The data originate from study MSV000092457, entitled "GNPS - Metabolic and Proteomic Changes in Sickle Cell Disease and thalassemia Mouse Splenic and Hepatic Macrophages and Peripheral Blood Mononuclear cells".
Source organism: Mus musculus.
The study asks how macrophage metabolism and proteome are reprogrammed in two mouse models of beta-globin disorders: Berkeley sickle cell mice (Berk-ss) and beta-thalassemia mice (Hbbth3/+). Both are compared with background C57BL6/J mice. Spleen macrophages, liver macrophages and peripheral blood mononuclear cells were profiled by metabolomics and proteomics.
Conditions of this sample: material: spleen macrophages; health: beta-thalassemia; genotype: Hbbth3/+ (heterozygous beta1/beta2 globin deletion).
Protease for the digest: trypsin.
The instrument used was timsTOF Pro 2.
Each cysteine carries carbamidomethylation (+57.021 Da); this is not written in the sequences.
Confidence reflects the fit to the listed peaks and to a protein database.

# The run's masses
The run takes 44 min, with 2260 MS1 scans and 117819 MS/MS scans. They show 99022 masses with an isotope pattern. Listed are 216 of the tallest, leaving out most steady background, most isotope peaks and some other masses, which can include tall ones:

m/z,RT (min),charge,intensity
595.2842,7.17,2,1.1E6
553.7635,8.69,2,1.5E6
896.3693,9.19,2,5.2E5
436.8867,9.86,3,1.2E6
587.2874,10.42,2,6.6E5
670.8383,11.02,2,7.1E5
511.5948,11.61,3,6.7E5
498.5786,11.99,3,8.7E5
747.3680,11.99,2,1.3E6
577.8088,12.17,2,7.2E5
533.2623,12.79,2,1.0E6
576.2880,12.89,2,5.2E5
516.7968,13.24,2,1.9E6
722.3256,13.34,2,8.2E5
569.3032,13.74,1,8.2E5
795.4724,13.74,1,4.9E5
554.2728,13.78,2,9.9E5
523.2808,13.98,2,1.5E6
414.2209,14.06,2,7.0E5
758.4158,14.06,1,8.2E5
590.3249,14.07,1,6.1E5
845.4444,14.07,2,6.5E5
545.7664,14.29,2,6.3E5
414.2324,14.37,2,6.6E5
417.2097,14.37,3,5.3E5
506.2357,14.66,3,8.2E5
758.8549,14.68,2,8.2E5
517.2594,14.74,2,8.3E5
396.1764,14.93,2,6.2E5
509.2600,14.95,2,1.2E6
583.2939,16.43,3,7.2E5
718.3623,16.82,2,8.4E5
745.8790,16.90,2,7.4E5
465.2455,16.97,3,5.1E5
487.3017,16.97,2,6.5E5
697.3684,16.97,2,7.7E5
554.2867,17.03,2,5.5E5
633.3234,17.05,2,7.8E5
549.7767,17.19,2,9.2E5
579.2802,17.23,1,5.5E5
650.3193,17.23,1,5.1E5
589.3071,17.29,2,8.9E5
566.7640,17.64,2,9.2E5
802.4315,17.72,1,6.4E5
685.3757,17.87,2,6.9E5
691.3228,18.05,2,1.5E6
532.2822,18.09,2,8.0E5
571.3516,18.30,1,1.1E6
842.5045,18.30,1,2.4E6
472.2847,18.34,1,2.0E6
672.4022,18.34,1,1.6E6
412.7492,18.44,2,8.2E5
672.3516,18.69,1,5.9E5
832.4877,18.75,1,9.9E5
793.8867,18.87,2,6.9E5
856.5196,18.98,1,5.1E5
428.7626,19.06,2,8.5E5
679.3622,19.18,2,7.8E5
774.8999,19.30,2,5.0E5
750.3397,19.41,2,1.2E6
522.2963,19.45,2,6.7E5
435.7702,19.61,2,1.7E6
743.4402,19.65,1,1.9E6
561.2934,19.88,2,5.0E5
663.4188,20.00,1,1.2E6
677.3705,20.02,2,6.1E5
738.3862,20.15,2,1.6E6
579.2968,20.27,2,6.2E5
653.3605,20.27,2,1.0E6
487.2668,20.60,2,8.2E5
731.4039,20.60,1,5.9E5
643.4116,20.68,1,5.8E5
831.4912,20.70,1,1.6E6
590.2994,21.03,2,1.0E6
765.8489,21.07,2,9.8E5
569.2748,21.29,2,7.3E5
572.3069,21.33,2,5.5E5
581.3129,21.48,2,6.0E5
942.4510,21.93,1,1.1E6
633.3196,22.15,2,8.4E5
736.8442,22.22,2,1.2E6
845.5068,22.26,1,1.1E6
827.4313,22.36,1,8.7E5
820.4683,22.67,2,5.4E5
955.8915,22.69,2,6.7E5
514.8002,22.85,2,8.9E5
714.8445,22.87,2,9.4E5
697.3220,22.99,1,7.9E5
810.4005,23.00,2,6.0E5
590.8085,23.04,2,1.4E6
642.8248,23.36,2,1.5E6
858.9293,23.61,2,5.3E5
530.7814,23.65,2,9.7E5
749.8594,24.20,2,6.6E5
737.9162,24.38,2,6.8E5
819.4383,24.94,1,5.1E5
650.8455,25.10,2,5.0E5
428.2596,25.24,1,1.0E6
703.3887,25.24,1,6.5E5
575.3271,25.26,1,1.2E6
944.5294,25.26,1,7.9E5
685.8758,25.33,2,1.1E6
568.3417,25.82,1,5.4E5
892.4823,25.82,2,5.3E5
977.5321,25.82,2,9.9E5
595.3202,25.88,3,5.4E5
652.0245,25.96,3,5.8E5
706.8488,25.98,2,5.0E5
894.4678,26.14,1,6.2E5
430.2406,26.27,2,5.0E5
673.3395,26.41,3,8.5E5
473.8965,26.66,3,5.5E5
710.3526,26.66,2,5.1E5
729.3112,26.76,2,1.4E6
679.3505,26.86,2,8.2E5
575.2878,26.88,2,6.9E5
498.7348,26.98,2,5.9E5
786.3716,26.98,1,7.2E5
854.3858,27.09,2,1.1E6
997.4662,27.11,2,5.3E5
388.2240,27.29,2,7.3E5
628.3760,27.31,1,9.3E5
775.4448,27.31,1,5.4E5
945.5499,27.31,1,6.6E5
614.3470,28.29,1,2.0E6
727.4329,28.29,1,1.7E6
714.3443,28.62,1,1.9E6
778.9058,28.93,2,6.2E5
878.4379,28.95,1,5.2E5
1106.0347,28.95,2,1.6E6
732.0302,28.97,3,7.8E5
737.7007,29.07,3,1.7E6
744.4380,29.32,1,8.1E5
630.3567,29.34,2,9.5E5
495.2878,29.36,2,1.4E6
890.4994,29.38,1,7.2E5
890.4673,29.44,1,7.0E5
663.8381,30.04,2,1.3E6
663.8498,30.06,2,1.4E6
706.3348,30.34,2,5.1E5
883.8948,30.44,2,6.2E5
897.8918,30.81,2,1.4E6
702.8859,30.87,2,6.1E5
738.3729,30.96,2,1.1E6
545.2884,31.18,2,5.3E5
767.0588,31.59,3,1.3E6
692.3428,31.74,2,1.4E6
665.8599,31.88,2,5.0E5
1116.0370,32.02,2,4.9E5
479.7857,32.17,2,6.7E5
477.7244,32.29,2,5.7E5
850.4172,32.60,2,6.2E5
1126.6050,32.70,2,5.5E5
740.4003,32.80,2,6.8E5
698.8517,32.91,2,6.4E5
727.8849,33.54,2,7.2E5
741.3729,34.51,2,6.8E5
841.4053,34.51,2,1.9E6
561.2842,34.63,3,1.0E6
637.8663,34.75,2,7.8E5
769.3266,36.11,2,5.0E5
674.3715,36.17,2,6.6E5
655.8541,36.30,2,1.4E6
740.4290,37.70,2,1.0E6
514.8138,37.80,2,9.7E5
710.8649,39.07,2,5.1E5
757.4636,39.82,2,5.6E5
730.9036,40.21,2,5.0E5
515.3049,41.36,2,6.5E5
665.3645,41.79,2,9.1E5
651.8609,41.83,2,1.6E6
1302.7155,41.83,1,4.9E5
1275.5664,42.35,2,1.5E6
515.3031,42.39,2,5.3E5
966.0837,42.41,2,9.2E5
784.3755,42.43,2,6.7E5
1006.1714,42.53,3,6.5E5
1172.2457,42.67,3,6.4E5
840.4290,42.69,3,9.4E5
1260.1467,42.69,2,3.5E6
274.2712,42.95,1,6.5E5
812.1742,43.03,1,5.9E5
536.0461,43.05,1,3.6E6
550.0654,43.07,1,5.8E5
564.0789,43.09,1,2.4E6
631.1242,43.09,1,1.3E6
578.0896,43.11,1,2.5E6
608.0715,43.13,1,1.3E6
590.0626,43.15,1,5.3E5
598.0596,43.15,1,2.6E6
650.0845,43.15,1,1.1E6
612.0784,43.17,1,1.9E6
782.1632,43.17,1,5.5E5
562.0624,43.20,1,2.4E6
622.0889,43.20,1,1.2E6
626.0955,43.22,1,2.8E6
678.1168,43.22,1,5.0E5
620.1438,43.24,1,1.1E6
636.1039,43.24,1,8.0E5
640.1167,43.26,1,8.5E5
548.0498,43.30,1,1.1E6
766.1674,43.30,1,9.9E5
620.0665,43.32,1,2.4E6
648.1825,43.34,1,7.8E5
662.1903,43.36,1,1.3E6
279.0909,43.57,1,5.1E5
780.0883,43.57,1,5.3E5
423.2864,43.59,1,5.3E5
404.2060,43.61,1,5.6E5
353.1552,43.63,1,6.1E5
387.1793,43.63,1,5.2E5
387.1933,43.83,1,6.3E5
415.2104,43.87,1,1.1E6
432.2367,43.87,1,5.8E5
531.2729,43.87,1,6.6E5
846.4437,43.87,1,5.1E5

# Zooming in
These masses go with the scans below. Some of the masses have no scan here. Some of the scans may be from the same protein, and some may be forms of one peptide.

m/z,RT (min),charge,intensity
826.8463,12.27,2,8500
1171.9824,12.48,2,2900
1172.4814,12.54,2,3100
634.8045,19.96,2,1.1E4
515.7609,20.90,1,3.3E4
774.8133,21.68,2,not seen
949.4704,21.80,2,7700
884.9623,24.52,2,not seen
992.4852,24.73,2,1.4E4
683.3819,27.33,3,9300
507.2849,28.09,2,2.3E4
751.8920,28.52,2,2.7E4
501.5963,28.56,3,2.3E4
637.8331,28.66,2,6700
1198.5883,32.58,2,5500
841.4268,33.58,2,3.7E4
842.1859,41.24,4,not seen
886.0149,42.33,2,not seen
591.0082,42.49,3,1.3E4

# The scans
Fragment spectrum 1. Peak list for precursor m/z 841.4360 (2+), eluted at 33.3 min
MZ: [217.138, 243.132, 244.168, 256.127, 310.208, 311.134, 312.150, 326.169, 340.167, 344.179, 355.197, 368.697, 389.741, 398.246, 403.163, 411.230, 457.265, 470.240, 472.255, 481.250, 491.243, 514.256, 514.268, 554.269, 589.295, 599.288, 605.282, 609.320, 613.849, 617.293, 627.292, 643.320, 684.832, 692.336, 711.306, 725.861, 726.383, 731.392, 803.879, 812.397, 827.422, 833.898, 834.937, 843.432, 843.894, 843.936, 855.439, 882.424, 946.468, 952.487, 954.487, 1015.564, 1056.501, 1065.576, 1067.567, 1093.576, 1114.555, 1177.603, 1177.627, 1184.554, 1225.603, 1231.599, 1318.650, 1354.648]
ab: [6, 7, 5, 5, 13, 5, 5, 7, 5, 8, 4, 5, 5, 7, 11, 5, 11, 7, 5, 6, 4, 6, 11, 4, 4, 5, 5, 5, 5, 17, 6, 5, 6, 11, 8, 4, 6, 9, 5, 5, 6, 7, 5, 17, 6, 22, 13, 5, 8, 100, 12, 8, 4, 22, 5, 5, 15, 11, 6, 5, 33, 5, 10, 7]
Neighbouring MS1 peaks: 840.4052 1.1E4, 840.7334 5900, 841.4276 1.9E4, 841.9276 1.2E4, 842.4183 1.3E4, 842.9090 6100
Annotated peaks: 514.27 -> y4, 855.44 -> y7 +QNV, 952.49 -> y8 +P, 1065.58 -> y9 +L, 1354.65 -> y11 +EC, 457.27 -> b4, 617.29 -> b5 +C, 827.42 -> b7 +LP, 1225.60 -> b11, 725.86 -> y12-NH3++, 310.21 -> b3-H2O, 599.29 -> b5-H2O, 243.13 -> int. LE, 326.17 -> int. TLE-H2O, 344.18 -> int. TLE, 403.16 -> int. LEC, 643.32 -> int. PQNVGF
ID: ITLECLPQNVGFYK (99%)
From: Glucosamine 6-phosphate N-acetyltransferase (Gnpnat1, Q9JK38)

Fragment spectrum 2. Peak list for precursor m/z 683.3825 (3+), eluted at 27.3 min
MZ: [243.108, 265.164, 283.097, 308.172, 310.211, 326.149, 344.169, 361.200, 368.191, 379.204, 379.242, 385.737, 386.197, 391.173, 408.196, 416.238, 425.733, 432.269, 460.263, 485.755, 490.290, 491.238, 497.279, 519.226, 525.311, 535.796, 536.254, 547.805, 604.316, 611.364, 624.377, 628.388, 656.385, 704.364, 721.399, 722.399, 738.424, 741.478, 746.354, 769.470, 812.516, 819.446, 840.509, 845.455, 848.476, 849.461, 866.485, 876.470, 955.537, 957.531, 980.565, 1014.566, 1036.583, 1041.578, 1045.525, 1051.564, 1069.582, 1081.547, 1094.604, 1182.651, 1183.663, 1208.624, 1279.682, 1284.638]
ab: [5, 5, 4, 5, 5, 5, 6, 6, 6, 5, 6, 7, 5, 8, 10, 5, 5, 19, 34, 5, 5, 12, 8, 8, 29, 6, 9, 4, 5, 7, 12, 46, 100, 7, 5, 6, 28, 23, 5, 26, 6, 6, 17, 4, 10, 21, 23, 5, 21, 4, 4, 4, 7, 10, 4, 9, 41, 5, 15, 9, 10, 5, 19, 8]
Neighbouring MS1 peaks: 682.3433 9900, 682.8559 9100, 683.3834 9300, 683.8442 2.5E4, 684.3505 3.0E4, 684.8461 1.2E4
Annotated peaks: 525.31 -> y5, 624.38 -> y6 +V, 738.42 -> y7 +N, 866.49 -> y8 +Q, 490.29 -> y9++ +I, 1036.58 -> y10 +G, 1208.62 -> y12 +DG, 1279.68 -> y13 +A, 361.20 -> b3 +RFG, 460.26 -> b4 +V, 656.39 -> b6 +PV, 769.47 -> b7 +I, 840.51 -> b8 +A, 955.54 -> b9 +D, 1069.58 -> b11 +GG, 1182.65 -> b12 +I, 721.40 -> y7-NH3, 849.46 -> y8-NH3, 344.17 -> b3-NH3, 1051.56 -> b11-H2O, 704.36 -> b14-NH3++, 432.27 -> a4, 628.39 -> a6, 741.48 -> a7, 812.52 -> a8, 1041.58 -> a11, 243.11 -> int. QN, 308.17 -> int. GHI, 310.21 -> int. PVI, 408.20 -> int. NVGH, 1183.66 -> b12 iso1
ID: RFGVPVIADGGIQNVGHIAK (99%)
From: Inosine-5'-monophosphate dehydrogenase 2 (Impdh2, P24547)

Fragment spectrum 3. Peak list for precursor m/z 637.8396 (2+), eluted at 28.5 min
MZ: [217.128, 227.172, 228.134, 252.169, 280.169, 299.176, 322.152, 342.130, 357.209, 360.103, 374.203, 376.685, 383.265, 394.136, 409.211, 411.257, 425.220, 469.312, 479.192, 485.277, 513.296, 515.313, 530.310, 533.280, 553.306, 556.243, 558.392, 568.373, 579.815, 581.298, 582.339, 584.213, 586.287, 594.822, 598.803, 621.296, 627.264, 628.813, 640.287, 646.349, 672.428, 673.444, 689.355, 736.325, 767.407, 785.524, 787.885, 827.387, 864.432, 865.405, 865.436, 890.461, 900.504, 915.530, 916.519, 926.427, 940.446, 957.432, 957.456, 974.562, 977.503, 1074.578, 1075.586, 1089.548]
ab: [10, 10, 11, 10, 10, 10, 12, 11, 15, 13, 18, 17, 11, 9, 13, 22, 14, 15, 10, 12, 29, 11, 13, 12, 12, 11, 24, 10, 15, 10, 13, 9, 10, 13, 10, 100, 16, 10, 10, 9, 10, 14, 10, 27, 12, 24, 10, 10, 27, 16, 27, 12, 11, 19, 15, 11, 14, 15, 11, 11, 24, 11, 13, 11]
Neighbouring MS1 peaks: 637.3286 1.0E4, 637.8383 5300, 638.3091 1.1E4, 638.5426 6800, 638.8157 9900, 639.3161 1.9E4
Annotated peaks: 621.30 -> y5, 736.33 -> y6 +D, 864.43 -> y7 +K, 977.50 -> y8 +L, 411.26 -> b4, 280.17 -> b3-H2O, 425.22 -> b8-NH3++, 383.27 -> a4, 865.44 -> y7 iso1
ID: SPLLKDPDSFR (80%)
From: Adenine phosphoribosyltransferase (Aprt, P08030), if the peptide is right

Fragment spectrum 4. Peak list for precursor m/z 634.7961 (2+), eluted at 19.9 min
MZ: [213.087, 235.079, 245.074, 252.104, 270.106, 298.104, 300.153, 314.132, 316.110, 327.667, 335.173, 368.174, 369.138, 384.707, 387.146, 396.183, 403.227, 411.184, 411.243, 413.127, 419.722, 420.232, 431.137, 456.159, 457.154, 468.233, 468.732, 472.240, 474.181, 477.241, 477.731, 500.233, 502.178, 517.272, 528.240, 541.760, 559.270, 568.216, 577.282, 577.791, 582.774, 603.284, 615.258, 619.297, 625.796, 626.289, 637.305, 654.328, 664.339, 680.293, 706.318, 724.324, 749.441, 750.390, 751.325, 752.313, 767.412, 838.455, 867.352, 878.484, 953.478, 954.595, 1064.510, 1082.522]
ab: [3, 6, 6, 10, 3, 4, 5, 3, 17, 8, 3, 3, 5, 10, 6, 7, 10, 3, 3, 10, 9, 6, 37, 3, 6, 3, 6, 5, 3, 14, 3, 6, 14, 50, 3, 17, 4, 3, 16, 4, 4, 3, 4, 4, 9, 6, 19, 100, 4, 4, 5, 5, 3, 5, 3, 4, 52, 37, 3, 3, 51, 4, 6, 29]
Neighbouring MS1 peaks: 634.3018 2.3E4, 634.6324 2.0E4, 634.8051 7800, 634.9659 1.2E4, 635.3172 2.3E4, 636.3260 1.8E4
Annotated peaks: 403.23 -> y3 +LDR, 517.27 -> y4 +N, 654.33 -> y5 +H, 327.67 -> y5++, 767.41 -> y6 +L, 838.46 -> y7 +A, 419.72 -> y7++, 953.48 -> y8 +D, 477.24 -> y8++, 1082.52 -> y9 +E, 541.76 -> y9++, 577.28 -> y10++ +A, 316.11 -> b3 +DAE, 431.14 -> b4 +D, 502.18 -> b5 +A, 615.26 -> b6 +L, 752.31 -> b7 +H, 637.31 -> y5-NH3, 750.39 -> y6-NH3, 468.23 -> y8-H2O++, 468.73 -> y8-NH3++, 1064.51 -> y9-H2O, 298.10 -> b3-H2O, 413.13 -> b4-H2O, 474.18 -> a5, 724.32 -> a7, 625.80 -> parent-H2O++, 626.29 -> parent-NH3++, 245.07 -> int. ED, 300.15 -> int. DAL, 387.15 -> int. AEDA
ID: DAEDALHNLDR (99%)
From: Serine/arginine-rich splicing factor 10 (Srsf10, Q9R0U0)

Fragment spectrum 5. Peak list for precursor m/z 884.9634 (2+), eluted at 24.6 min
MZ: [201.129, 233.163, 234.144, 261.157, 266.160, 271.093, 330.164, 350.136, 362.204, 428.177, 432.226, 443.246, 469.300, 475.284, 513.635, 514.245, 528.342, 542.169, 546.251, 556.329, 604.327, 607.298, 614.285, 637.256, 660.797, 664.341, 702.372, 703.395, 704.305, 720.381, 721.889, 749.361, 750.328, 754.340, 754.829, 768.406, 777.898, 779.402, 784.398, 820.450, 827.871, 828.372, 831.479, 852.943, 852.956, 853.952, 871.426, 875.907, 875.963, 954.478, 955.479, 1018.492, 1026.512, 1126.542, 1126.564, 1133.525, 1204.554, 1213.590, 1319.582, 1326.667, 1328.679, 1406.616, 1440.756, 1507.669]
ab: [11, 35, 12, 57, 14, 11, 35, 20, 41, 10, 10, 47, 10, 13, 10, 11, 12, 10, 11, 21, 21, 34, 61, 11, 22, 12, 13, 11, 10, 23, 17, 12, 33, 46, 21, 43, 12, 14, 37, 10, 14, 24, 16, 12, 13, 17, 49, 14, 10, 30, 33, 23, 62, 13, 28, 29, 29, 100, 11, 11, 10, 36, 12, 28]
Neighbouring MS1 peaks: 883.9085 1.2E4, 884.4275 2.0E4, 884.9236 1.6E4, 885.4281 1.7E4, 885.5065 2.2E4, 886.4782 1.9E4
Annotated peaks: 768.41 -> y7, 954.48 -> y9 +AD, 1126.56 -> y11 +TA, 1213.59 -> y12 +S, 607.30 -> y12++, 1326.67 -> y13 +I, 720.38 -> y14++ +L, 330.16 -> b3 +SLE, 443.25 -> b4 +L, 556.33 -> b5 +I, 875.96 -> parent-H2O++, 469.30 -> int. LELI, 955.48 -> y9 iso1
ID: SLELISTAADHSNAAIR (90%)
From: FYVE, RhoGEF and PH domain-containing protein 3 (Fgd3, Q3TNB8)

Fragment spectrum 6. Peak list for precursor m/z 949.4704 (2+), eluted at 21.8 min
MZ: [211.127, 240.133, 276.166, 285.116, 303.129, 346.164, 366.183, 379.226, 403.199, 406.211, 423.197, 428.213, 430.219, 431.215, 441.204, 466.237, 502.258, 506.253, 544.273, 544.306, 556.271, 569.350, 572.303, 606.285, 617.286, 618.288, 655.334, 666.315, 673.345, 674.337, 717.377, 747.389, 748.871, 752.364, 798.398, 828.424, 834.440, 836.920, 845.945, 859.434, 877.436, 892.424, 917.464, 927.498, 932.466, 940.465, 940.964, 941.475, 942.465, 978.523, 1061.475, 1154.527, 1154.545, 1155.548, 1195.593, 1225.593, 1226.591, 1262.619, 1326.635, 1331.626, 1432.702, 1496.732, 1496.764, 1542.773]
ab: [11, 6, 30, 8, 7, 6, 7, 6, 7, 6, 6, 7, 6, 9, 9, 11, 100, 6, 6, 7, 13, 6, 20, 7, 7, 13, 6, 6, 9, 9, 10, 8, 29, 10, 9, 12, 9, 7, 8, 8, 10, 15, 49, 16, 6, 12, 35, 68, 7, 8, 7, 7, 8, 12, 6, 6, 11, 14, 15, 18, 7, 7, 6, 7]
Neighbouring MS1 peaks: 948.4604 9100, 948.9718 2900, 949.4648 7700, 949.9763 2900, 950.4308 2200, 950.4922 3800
Annotated peaks: 276.17 -> y2 +TR, 502.26 -> y4 +PE, 617.29 -> y5 +D, 892.42 -> y7 +M[Oxidation]K, 1154.55 -> y9 +YV, 1225.59 -> y10 +A, 1326.64 -> y11 +T, 1496.73 -> y13 +GL, 748.87 -> y13++, 798.40 -> y14++ +V, 877.44 -> y16++ +SA, 303.13 -> b4, 572.30 -> b7 +VGL, 673.35 -> b8 +T, 285.12 -> b4-H2O, 441.20 -> b6-H2O, 655.33 -> b8-H2O, 544.31 -> a7, 917.46 -> parent-CH4SO++, 940.47 -> parent-H2O++, 940.96 -> parent-NH3++
ID: GSSAVGLTAYVM[Oxidation]KDPETR (99%)
From: DNA replication licensing factor MCM4 (Mcm4, P49717)

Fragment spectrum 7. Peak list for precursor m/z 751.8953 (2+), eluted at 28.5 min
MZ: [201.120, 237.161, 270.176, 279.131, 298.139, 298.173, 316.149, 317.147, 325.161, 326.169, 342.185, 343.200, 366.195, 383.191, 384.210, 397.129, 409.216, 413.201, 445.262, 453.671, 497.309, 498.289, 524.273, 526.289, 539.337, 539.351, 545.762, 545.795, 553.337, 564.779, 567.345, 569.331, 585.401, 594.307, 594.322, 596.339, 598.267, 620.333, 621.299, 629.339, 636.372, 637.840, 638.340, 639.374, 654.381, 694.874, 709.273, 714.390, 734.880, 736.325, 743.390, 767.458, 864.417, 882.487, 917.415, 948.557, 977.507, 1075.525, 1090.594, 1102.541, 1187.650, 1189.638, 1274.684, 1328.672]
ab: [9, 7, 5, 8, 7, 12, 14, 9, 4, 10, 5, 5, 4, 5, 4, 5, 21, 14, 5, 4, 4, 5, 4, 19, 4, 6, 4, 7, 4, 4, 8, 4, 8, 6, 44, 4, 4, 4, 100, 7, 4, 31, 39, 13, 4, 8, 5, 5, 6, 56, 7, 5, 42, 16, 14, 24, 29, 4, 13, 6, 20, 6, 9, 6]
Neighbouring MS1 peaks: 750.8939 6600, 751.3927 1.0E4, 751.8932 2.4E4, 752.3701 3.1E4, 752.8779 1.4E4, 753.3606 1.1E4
Annotated peaks: 409.22 -> y3 +SFR, 621.30 -> y5 +PD, 736.33 -> y6 +D, 864.42 -> y7 +K, 977.51 -> y8 +L, 1090.59 -> y9 +L, 545.80 -> y9++, 1187.65 -> y10 +P, 594.32 -> y10++, 1274.68 -> y11 +S, 637.84 -> y11++, 316.15 -> b3 +DIS, 413.20 -> b4 +P, 526.29 -> b5 +L, 639.37 -> b6 +L, 767.46 -> b7 +K, 882.49 -> b8 +D, 1328.67 -> b12, 629.34 -> y11-NH3++, 298.14 -> b3-H2O, 201.12 -> a2, 498.29 -> a5, 743.39 -> parent-NH3++, 298.17 -> int. ISP, 567.35 -> int. PLLKD, 638.34 -> y11++ iso1
ID: DISPLLKDPDSFR (99%)
From: Adenine phosphoribosyltransferase (Aprt, P08030)

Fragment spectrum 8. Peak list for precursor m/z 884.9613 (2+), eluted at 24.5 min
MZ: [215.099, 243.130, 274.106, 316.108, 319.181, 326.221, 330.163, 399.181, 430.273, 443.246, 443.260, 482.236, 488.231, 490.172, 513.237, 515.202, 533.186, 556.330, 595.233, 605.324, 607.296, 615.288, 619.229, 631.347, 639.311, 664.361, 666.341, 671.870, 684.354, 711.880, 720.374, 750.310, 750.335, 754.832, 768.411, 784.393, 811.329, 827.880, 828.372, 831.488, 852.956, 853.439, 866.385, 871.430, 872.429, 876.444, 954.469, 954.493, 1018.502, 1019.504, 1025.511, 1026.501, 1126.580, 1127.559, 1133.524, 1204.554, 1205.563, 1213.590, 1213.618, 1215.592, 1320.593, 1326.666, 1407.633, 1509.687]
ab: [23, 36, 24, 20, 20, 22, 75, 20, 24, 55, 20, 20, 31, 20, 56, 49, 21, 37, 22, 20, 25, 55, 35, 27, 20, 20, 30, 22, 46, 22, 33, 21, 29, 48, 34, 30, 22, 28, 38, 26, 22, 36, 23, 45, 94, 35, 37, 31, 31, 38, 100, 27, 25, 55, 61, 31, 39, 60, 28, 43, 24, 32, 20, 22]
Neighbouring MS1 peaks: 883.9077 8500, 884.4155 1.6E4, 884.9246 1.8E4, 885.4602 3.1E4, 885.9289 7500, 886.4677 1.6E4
The same precursor as scan 5 and at about the same time. Recurring here: that scan's b4, b5, y7, y9, y12, y12++, y13 and y14++.
Annotated peaks: 430.27 -> y4, 631.35 -> y6 +SN, 768.41 -> y7 +H, 954.47 -> y9 +AD, 1025.51 -> y10 +A, 1213.59 -> y12 +ST, 607.30 -> y12++, 1326.67 -> y13 +I, 720.37 -> y14++ +L, 330.16 -> b3 +SLE, 443.25 -> b4 +L, 556.33 -> b5 +I, 876.44 -> parent-NH3++
ID: SLELISTAADHSNAAIR (99%)
From: FYVE, RhoGEF and PH domain-containing protein 3 (Fgd3, Q3TNB8)

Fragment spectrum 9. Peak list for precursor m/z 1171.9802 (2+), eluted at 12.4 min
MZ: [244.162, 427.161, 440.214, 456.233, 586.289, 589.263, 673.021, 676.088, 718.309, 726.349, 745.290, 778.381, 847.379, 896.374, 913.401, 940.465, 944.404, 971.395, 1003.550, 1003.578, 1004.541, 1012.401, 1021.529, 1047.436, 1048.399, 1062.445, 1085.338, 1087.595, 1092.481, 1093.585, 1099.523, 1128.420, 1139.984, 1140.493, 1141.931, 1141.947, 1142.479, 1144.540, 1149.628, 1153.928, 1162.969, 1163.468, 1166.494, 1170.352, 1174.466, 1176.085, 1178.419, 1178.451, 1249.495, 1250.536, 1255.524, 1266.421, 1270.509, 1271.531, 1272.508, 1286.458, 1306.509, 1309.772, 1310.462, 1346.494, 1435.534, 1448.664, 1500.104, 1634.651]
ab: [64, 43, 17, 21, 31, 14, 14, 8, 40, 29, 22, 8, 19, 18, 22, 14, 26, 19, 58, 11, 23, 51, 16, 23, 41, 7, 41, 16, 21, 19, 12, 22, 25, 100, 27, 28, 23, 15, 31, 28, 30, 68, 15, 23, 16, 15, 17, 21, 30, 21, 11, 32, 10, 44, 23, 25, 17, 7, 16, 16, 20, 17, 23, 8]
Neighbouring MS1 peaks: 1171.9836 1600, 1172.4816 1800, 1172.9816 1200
Annotated peaks: 244.16 -> y2 +PK, 1062.45 -> y10, 1306.51 -> y12 +ED, 1435.53 -> y13 +E, 440.21 -> b4, 1166.49 -> b10, 1139.98 -> parent-CH4SO++, 1162.97 -> parent-H2O++, 1163.47 -> parent-NH3++
ID: VPQDNPQEEEDSGM[Oxidation]GEEPDPK (90%)
From: FYVE, RhoGEF and PH domain-containing protein 3 (Fgd3, Q3TNB8)

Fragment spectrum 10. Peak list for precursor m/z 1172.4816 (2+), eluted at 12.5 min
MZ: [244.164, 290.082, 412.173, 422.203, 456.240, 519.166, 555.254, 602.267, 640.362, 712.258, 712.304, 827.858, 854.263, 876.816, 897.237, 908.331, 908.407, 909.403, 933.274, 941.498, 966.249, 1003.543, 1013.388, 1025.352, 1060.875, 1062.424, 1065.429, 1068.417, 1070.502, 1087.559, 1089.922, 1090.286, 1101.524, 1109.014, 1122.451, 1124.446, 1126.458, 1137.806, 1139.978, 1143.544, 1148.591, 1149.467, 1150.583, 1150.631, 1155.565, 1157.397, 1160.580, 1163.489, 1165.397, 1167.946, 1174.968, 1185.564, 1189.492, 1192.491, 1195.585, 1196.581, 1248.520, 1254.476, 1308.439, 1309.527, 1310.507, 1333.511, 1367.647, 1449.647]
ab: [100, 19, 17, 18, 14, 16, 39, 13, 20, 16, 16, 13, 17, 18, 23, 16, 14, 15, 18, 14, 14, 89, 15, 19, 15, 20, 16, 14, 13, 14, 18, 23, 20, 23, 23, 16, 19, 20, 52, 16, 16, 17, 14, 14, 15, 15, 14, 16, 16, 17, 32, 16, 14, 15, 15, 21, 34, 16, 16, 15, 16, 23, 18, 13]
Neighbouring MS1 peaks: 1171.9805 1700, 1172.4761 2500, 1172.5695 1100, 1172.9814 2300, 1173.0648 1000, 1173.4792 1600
Annotated peaks: 244.16 -> y2 +PK, 456.24 -> y4 +PD, 1062.42 -> y10, 1122.45 -> y20++, 908.41 -> b8, 1065.43 -> y19-NH3++, 422.20 -> b4-H2O, 1149.47 -> b10-NH3, 1139.98 -> parent-CH4SO++, 1163.49 -> parent-NH3++, 909.40 -> b8 iso1
ID: VPQDNPQEEEDSGM[Oxidation]GEEPDPK selected as M+1 (55%)
From: FYVE, RhoGEF and PH domain-containing protein 3 (Fgd3, Q3TNB8), if the peptide is right

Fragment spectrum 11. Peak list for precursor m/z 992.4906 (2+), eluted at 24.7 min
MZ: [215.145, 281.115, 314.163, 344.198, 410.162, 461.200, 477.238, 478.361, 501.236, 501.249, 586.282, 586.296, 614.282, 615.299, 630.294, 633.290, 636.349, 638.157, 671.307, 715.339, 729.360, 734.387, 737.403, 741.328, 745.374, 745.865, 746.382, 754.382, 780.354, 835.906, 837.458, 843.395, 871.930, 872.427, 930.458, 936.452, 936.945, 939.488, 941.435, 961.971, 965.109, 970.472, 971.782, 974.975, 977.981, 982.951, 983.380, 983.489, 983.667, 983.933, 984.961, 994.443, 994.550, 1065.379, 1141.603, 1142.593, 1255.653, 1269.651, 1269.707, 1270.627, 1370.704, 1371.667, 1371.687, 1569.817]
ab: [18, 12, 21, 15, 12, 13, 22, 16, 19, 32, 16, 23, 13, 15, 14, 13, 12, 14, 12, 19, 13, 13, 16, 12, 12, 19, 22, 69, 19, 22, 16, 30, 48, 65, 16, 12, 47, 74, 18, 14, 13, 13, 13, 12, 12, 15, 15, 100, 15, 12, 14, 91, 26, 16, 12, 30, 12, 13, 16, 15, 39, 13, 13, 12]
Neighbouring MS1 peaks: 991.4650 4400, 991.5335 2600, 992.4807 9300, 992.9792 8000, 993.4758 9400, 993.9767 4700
Annotated peaks: 501.25 -> y3 +YYR, 630.29 -> y4 +E, 729.36 -> y5 +V, 939.49 -> y7 +PL, 1141.60 -> y9 +TT, 1269.65 -> y10 +Q, 1370.70 -> y11 +T, 754.38 -> y12++ +H, 835.91 -> y13++ +Y, 477.24 -> b4, 614.28 -> b5 +H, 715.34 -> b6 +T, 843.40 -> b7 +Q, 1255.65 -> b11, 745.37 -> y12-H2O++, 745.87 -> y12-NH3++, 586.30 -> a5, 983.49 -> parent-H2O++
ID: LEAYHTQTTPLVEYYR (99%)
From: Adenylate kinase 2, mitochondrial (Ak2, Q9WTP6)

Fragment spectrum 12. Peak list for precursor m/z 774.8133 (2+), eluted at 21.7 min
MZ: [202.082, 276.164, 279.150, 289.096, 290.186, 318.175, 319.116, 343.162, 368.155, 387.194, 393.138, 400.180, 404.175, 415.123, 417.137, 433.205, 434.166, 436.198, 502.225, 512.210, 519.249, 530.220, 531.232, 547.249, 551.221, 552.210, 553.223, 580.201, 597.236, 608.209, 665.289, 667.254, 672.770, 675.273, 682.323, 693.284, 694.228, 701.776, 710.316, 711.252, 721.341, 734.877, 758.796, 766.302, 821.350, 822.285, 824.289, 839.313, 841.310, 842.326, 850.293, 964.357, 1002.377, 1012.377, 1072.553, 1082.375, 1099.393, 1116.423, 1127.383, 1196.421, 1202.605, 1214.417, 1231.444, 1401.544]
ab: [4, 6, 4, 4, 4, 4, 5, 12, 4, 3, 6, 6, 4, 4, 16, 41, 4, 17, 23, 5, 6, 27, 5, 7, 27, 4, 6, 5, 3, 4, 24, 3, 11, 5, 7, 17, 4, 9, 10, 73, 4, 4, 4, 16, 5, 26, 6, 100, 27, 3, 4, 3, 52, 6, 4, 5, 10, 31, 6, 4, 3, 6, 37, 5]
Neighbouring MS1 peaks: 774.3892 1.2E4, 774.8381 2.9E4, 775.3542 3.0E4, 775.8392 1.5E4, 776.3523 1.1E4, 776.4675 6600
Annotated peaks: 276.16 -> y2 +TR, 436.20 -> y3 +C, 551.22 -> y4 +D, 711.25 -> y5 +C, 839.31 -> y6 +Q, 1002.38 -> y7 +Y, 1116.42 -> y8 +N, 1231.44 -> y9 +D, 672.77 -> y10++ +L, 1401.54 -> y11 +G, 433.21 -> b4, 547.25 -> b5 +N, 710.32 -> b6 +Y, 694.23 -> y5-NH3, 822.29 -> y6-NH3, 1099.39 -> y8-NH3, 1214.42 -> y9-NH3, 530.22 -> b5-NH3, 693.28 -> b6-NH3, 821.35 -> b7-NH3, 290.19 -> a3, 682.32 -> a6, 766.30 -> parent-NH3++, 289.10 -> int. QC, 343.16 -> int. LDN, 393.14 -> int. DNY, 400.18 -> int. GLDN
ID: FGLDNYQCDCTR (99%)
From: Prostaglandin G/H synthase 1 (Ptgs1, P22437)

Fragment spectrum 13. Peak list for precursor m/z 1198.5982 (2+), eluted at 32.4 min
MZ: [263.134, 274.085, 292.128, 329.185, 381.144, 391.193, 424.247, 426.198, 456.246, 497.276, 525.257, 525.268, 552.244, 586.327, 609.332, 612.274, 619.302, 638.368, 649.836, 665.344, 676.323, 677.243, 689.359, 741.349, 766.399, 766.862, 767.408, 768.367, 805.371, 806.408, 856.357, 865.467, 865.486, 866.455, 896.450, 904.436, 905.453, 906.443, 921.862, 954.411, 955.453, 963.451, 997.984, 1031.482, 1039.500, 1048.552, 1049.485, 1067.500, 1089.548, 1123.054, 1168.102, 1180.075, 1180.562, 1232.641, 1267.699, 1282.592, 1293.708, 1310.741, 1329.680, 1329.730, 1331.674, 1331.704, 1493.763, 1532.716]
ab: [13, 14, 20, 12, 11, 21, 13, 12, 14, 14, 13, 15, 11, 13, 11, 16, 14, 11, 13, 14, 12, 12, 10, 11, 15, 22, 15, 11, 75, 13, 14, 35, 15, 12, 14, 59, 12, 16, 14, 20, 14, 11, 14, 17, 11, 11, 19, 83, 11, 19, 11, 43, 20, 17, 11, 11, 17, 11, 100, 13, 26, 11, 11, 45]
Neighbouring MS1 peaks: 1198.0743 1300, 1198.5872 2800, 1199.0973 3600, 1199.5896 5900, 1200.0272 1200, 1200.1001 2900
Annotated peaks: 1048.55 -> y9, 1232.64 -> y11 +PS, 1329.68 -> y12 +P, 665.34 -> y12++, 292.13 -> b2 +YQ, 391.19 -> b3 +V, 619.30 -> b5 +LD, 676.32 -> b6 +G, 805.37 -> b7 +E, 904.44 -> b8 +V, 1067.50 -> b9 +Y, 1049.49 -> b9-H2O, 1039.50 -> a9, 456.25 -> int. QVLD
ID: YQVLDGEVYPPSVEQASVLM[Oxidation]R (90%)
From: Prostaglandin G/H synthase 1 (Ptgs1, P22437)

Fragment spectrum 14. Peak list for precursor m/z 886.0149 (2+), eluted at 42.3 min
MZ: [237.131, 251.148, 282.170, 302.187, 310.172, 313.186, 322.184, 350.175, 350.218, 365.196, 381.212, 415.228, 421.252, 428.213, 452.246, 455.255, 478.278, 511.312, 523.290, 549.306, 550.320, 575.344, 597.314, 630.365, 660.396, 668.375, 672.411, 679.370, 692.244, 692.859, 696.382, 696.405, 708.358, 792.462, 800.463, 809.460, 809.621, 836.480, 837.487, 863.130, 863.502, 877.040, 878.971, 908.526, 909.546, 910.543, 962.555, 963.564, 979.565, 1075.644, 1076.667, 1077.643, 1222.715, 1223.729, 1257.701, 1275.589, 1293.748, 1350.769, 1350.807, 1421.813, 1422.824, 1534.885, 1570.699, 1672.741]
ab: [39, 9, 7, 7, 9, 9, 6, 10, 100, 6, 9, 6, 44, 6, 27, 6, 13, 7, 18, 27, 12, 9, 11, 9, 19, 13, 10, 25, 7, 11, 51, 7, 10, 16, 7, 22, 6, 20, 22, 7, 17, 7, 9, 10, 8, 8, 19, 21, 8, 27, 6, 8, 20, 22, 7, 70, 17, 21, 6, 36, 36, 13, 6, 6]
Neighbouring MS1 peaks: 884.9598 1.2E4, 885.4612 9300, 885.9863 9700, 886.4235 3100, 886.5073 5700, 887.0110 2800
Annotated peaks: 310.17 -> y2 +YK, 381.21 -> y3 +A, 452.25 -> y4 +A, 523.29 -> y5 +A, 679.37 -> y7 +GV, 792.46 -> y8 +L, 863.50 -> y9 +A, 962.56 -> y10 +V, 1075.64 -> y11 +I, 1222.72 -> y12 +F, 1293.75 -> y13 +A, 1350.77 -> y14 +G, 1421.81 -> y15 +A, 1534.89 -> y16 +I, 836.48 -> y17++ +H, 237.13 -> b2 +VH, 350.22 -> b3 +I, 421.25 -> b4 +A, 478.28 -> b5 +G, 549.31 -> b6 +A, 696.38 -> b7 +F, 809.46 -> b8 +I, 908.53 -> b9 +V, 979.57 -> b10 +A, 575.34 -> b12++ +LG, 660.40 -> b14++ +VA, 251.15 -> int. HI, 313.19 -> int. IAGA, 322.18 -> int. HIA, 963.56 -> y10 iso1, 1223.73 -> y12 iso1, 1422.82 -> y15 iso1
ID: VHIAGAFIVALGVAAAYK (99%)
From: Cytochrome c oxidase subunit 6C (Cox6c, Q9CPQ1)

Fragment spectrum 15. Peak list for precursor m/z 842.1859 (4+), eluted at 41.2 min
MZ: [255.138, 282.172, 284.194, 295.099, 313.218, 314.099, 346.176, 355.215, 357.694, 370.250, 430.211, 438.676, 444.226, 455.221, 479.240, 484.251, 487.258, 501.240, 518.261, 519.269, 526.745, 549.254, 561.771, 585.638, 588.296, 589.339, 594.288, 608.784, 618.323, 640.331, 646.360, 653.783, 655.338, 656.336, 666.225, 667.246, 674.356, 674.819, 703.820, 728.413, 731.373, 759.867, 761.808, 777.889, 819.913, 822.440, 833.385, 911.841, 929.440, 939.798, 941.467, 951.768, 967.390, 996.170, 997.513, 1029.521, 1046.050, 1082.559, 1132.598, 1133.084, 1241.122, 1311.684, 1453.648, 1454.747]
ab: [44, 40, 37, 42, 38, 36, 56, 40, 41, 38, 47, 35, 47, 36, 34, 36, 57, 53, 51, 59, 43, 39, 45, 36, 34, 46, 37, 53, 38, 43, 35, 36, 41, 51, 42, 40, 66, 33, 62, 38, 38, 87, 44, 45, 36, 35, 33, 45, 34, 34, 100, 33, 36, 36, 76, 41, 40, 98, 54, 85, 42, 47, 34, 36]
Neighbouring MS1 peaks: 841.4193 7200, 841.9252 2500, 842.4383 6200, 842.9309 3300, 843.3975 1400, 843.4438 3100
Annotated peaks: 519.27 -> y4, 674.82 -> y12++, 759.87 -> y14++ +LG, 1132.60 -> y21++, 346.18 -> b3 +M[Oxidation]VV, 518.26 -> b5 +TA, 674.36 -> b7 +VG, 444.23 -> y7-H2O++, 656.34 -> b7-H2O, 646.36 -> a7
ID: M[Oxidation]VVTAVGVNSQTGIIFTLLGAGGEEEEKKDEK (60%)
From: Plasma membrane calcium-transporting ATPase 1 (Atp2b1, G5E829), if the peptide is right

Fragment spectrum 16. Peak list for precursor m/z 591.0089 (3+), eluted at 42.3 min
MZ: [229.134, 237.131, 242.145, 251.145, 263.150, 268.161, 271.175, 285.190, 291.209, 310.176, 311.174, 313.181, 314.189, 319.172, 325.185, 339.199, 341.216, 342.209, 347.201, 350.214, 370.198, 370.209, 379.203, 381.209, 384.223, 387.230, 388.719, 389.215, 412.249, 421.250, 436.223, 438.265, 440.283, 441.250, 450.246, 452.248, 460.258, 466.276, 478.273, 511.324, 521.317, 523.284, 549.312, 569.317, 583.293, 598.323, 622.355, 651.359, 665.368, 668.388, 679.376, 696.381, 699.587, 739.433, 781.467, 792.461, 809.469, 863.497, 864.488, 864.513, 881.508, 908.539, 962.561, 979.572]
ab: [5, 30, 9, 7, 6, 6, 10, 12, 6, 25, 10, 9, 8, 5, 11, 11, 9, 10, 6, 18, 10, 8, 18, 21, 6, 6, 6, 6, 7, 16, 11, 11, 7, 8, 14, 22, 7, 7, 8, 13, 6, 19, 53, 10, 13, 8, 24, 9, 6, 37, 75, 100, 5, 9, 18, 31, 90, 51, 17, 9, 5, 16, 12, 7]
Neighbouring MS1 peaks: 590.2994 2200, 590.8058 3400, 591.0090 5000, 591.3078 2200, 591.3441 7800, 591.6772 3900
Same neutral mass as scan 14, at another charge and at about the same time. Shared peaks include scan 14's y2, y3, y4, y5, y7, y8, y9 and y10.
Annotated peaks: 310.18 -> y2 +YK, 381.21 -> y3 +A, 452.25 -> y4 +A, 523.28 -> y5 +A, 622.36 -> y6 +V, 679.38 -> y7 +G, 792.46 -> y8 +L, 863.50 -> y9 +A, 962.56 -> y10 +V, 237.13 -> b2 +VH, 350.21 -> b3 +I, 421.25 -> b4 +A, 478.27 -> b5 +G, 549.31 -> b6 +A, 696.38 -> b7 +F, 809.47 -> b8 +I, 908.54 -> b9 +V, 979.57 -> b10 +A, 460.26 -> b5-H2O, 521.32 -> a6, 668.39 -> a7, 781.47 -> a8, 341.22 -> int. VALG, 389.22 -> int. GAFI
ID: VHIAGAFIVALGVAAAYK (99%)
From: Cytochrome c oxidase subunit 6C (Cox6c, Q9CPQ1)

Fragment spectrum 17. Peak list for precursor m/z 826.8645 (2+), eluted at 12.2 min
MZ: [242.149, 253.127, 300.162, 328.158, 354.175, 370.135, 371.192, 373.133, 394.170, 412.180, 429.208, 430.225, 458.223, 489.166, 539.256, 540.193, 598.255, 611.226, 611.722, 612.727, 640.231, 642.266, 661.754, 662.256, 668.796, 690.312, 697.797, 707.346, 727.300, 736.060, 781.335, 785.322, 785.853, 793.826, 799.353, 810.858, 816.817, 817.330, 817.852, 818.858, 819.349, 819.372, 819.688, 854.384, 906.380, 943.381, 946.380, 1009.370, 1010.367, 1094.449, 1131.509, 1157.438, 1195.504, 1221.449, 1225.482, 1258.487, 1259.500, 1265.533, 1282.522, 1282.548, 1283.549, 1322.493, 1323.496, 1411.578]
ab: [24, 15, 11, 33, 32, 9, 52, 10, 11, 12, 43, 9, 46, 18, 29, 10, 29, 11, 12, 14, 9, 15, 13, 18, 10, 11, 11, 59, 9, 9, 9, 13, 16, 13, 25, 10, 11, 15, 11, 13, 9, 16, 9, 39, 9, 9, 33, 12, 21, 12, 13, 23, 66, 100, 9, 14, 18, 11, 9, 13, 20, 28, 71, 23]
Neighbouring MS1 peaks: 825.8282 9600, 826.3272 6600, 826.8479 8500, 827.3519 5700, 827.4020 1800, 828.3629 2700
Annotated peaks: 253.13 -> y2 +PH, 354.18 -> y3 +T, 539.26 -> y5 +GQ, 707.35 -> y7 +PA, 854.38 -> y8 +M[Oxidation], 1195.50 -> y11 +PED, 598.26 -> y11++, 1411.58 -> y13 +ES, 242.15 -> b2 +LQ, 371.19 -> b3 +E, 458.22 -> b4 +S, 799.35 -> b7 +PED, 946.38 -> b8 +M[Oxidation], 690.31 -> y7-NH3, 1131.51 -> y11-CH4SO, 781.34 -> b7-H2O, 1282.52 -> b12-NH3, 430.23 -> a4, 817.85 -> parent-H2O++, 489.17 -> int. PEDM[Oxidation]
ID: LQESPEDM[Oxidation]PAGQTPH (99%)
From: DNA replication licensing factor MCM4 (Mcm4, P49717)

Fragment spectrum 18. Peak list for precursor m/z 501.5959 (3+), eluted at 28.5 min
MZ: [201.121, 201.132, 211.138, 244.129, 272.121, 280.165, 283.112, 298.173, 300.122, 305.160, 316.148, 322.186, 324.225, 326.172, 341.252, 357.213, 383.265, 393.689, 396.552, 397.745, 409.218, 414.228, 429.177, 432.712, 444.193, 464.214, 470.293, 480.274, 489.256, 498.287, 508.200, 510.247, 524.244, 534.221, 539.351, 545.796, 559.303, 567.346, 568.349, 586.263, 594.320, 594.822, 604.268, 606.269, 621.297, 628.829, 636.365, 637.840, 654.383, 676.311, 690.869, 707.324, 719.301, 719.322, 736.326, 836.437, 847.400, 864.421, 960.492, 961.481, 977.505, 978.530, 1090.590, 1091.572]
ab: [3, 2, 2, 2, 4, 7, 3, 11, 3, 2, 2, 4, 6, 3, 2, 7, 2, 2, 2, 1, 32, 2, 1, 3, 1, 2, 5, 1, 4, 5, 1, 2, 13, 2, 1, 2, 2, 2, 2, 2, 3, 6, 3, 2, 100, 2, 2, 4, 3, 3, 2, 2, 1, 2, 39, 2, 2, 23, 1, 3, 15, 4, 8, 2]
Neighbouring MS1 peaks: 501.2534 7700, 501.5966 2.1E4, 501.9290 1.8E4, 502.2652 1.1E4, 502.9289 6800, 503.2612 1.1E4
The same neutral mass as scan 7, in a different charge state and at about the same time. The peaks in common include that scan's y5, y6, y7, y8, y9, y9++, y10++ and y11++.
Annotated peaks: 322.19 -> y2 +FR, 409.22 -> y3 +S, 524.24 -> y4 +D, 621.30 -> y5 +P, 736.33 -> y6 +D, 864.42 -> y7 +K, 432.71 -> y7++, 977.51 -> y8 +L, 489.26 -> y8++, 1090.59 -> y9 +L, 545.80 -> y9++, 594.32 -> y10++ +P, 396.55 -> y10+++, 637.84 -> y11++ +S, 316.15 -> b3 +DIS, 305.16 -> y2-NH3, 604.27 -> y5-NH3, 719.30 -> y6-NH3, 847.40 -> y7-NH3, 628.83 -> y11-H2O++, 201.12 -> a2, 244.13 -> int. KD, 280.17 -> int. ISP-H2O, 298.17 -> int. ISP, 324.23 -> int. PLL, 357.21 -> int. LKD, 470.29 -> int. LLKD, 567.35 -> int. PLLKD
ID: DISPLLKDPDSFR (99%)
From: Adenine phosphoribosyltransferase (Aprt, P08030)

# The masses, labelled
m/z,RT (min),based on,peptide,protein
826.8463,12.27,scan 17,LQESPEDM[Oxidation]PAGQTPH,Mcm4
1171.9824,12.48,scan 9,VPQDNPQEEEDSGM[Oxidation]GEEPDPK,Fgd3
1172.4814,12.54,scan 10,VPQDNPQEEEDSGM[Oxidation]GEEPDPK selected as M+1 (uncertain),"Fgd3, if the peptide is right"
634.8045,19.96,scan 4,DAEDALHNLDR,Srsf10
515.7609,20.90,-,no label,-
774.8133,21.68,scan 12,FGLDNYQCDCTR,Ptgs1
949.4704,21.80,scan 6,GSSAVGLTAYVM[Oxidation]KDPETR,Mcm4
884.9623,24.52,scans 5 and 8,SLELISTAADHSNAAIR,Fgd3
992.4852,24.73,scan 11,LEAYHTQTTPLVEYYR,Ak2
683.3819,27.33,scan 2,RFGVPVIADGGIQNVGHIAK,Impdh2
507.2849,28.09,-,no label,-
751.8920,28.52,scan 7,DISPLLKDPDSFR,Aprt
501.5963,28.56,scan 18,DISPLLKDPDSFR,Aprt
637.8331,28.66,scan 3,SPLLKDPDSFR (uncertain),"Aprt, if the peptide is right"
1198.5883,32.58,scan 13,YQVLDGEVYPPSVEQASVLM[Oxidation]R,Ptgs1
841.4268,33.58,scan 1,ITLECLPQNVGFYK,Gnpnat1
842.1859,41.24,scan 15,M[Oxidation]VVTAVGVNSQTGIIFTLLGAGGEEEEKKDEK (uncertain),"Atp2b1, if the peptide is right"
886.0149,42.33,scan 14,VHIAGAFIVALGVAAAYK,Cox6c
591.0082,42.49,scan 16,VHIAGAFIVALGVAAAYK,Cox6c

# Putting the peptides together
- Scans 5, 8 and 9: 2 peptides of FYVE, RhoGEF and PH domain-containing protein 3 (Fgd3, Q3TNB8). These scans cover residues 113-133 and 323-339 of its 733 residues. Scan 10 may belong here too.
- Scans 6 and 17: 2 peptides of DNA replication licensing factor MCM4 (Mcm4, P49717). These scans cover residues 353-367 and 536-553 of its 862 residues.
- Scans 12 and 13: 2 peptides of Prostaglandin G/H synthase 1 (Ptgs1, P22437). These scans cover residues 52-63 and 256-276 of its 602 residues.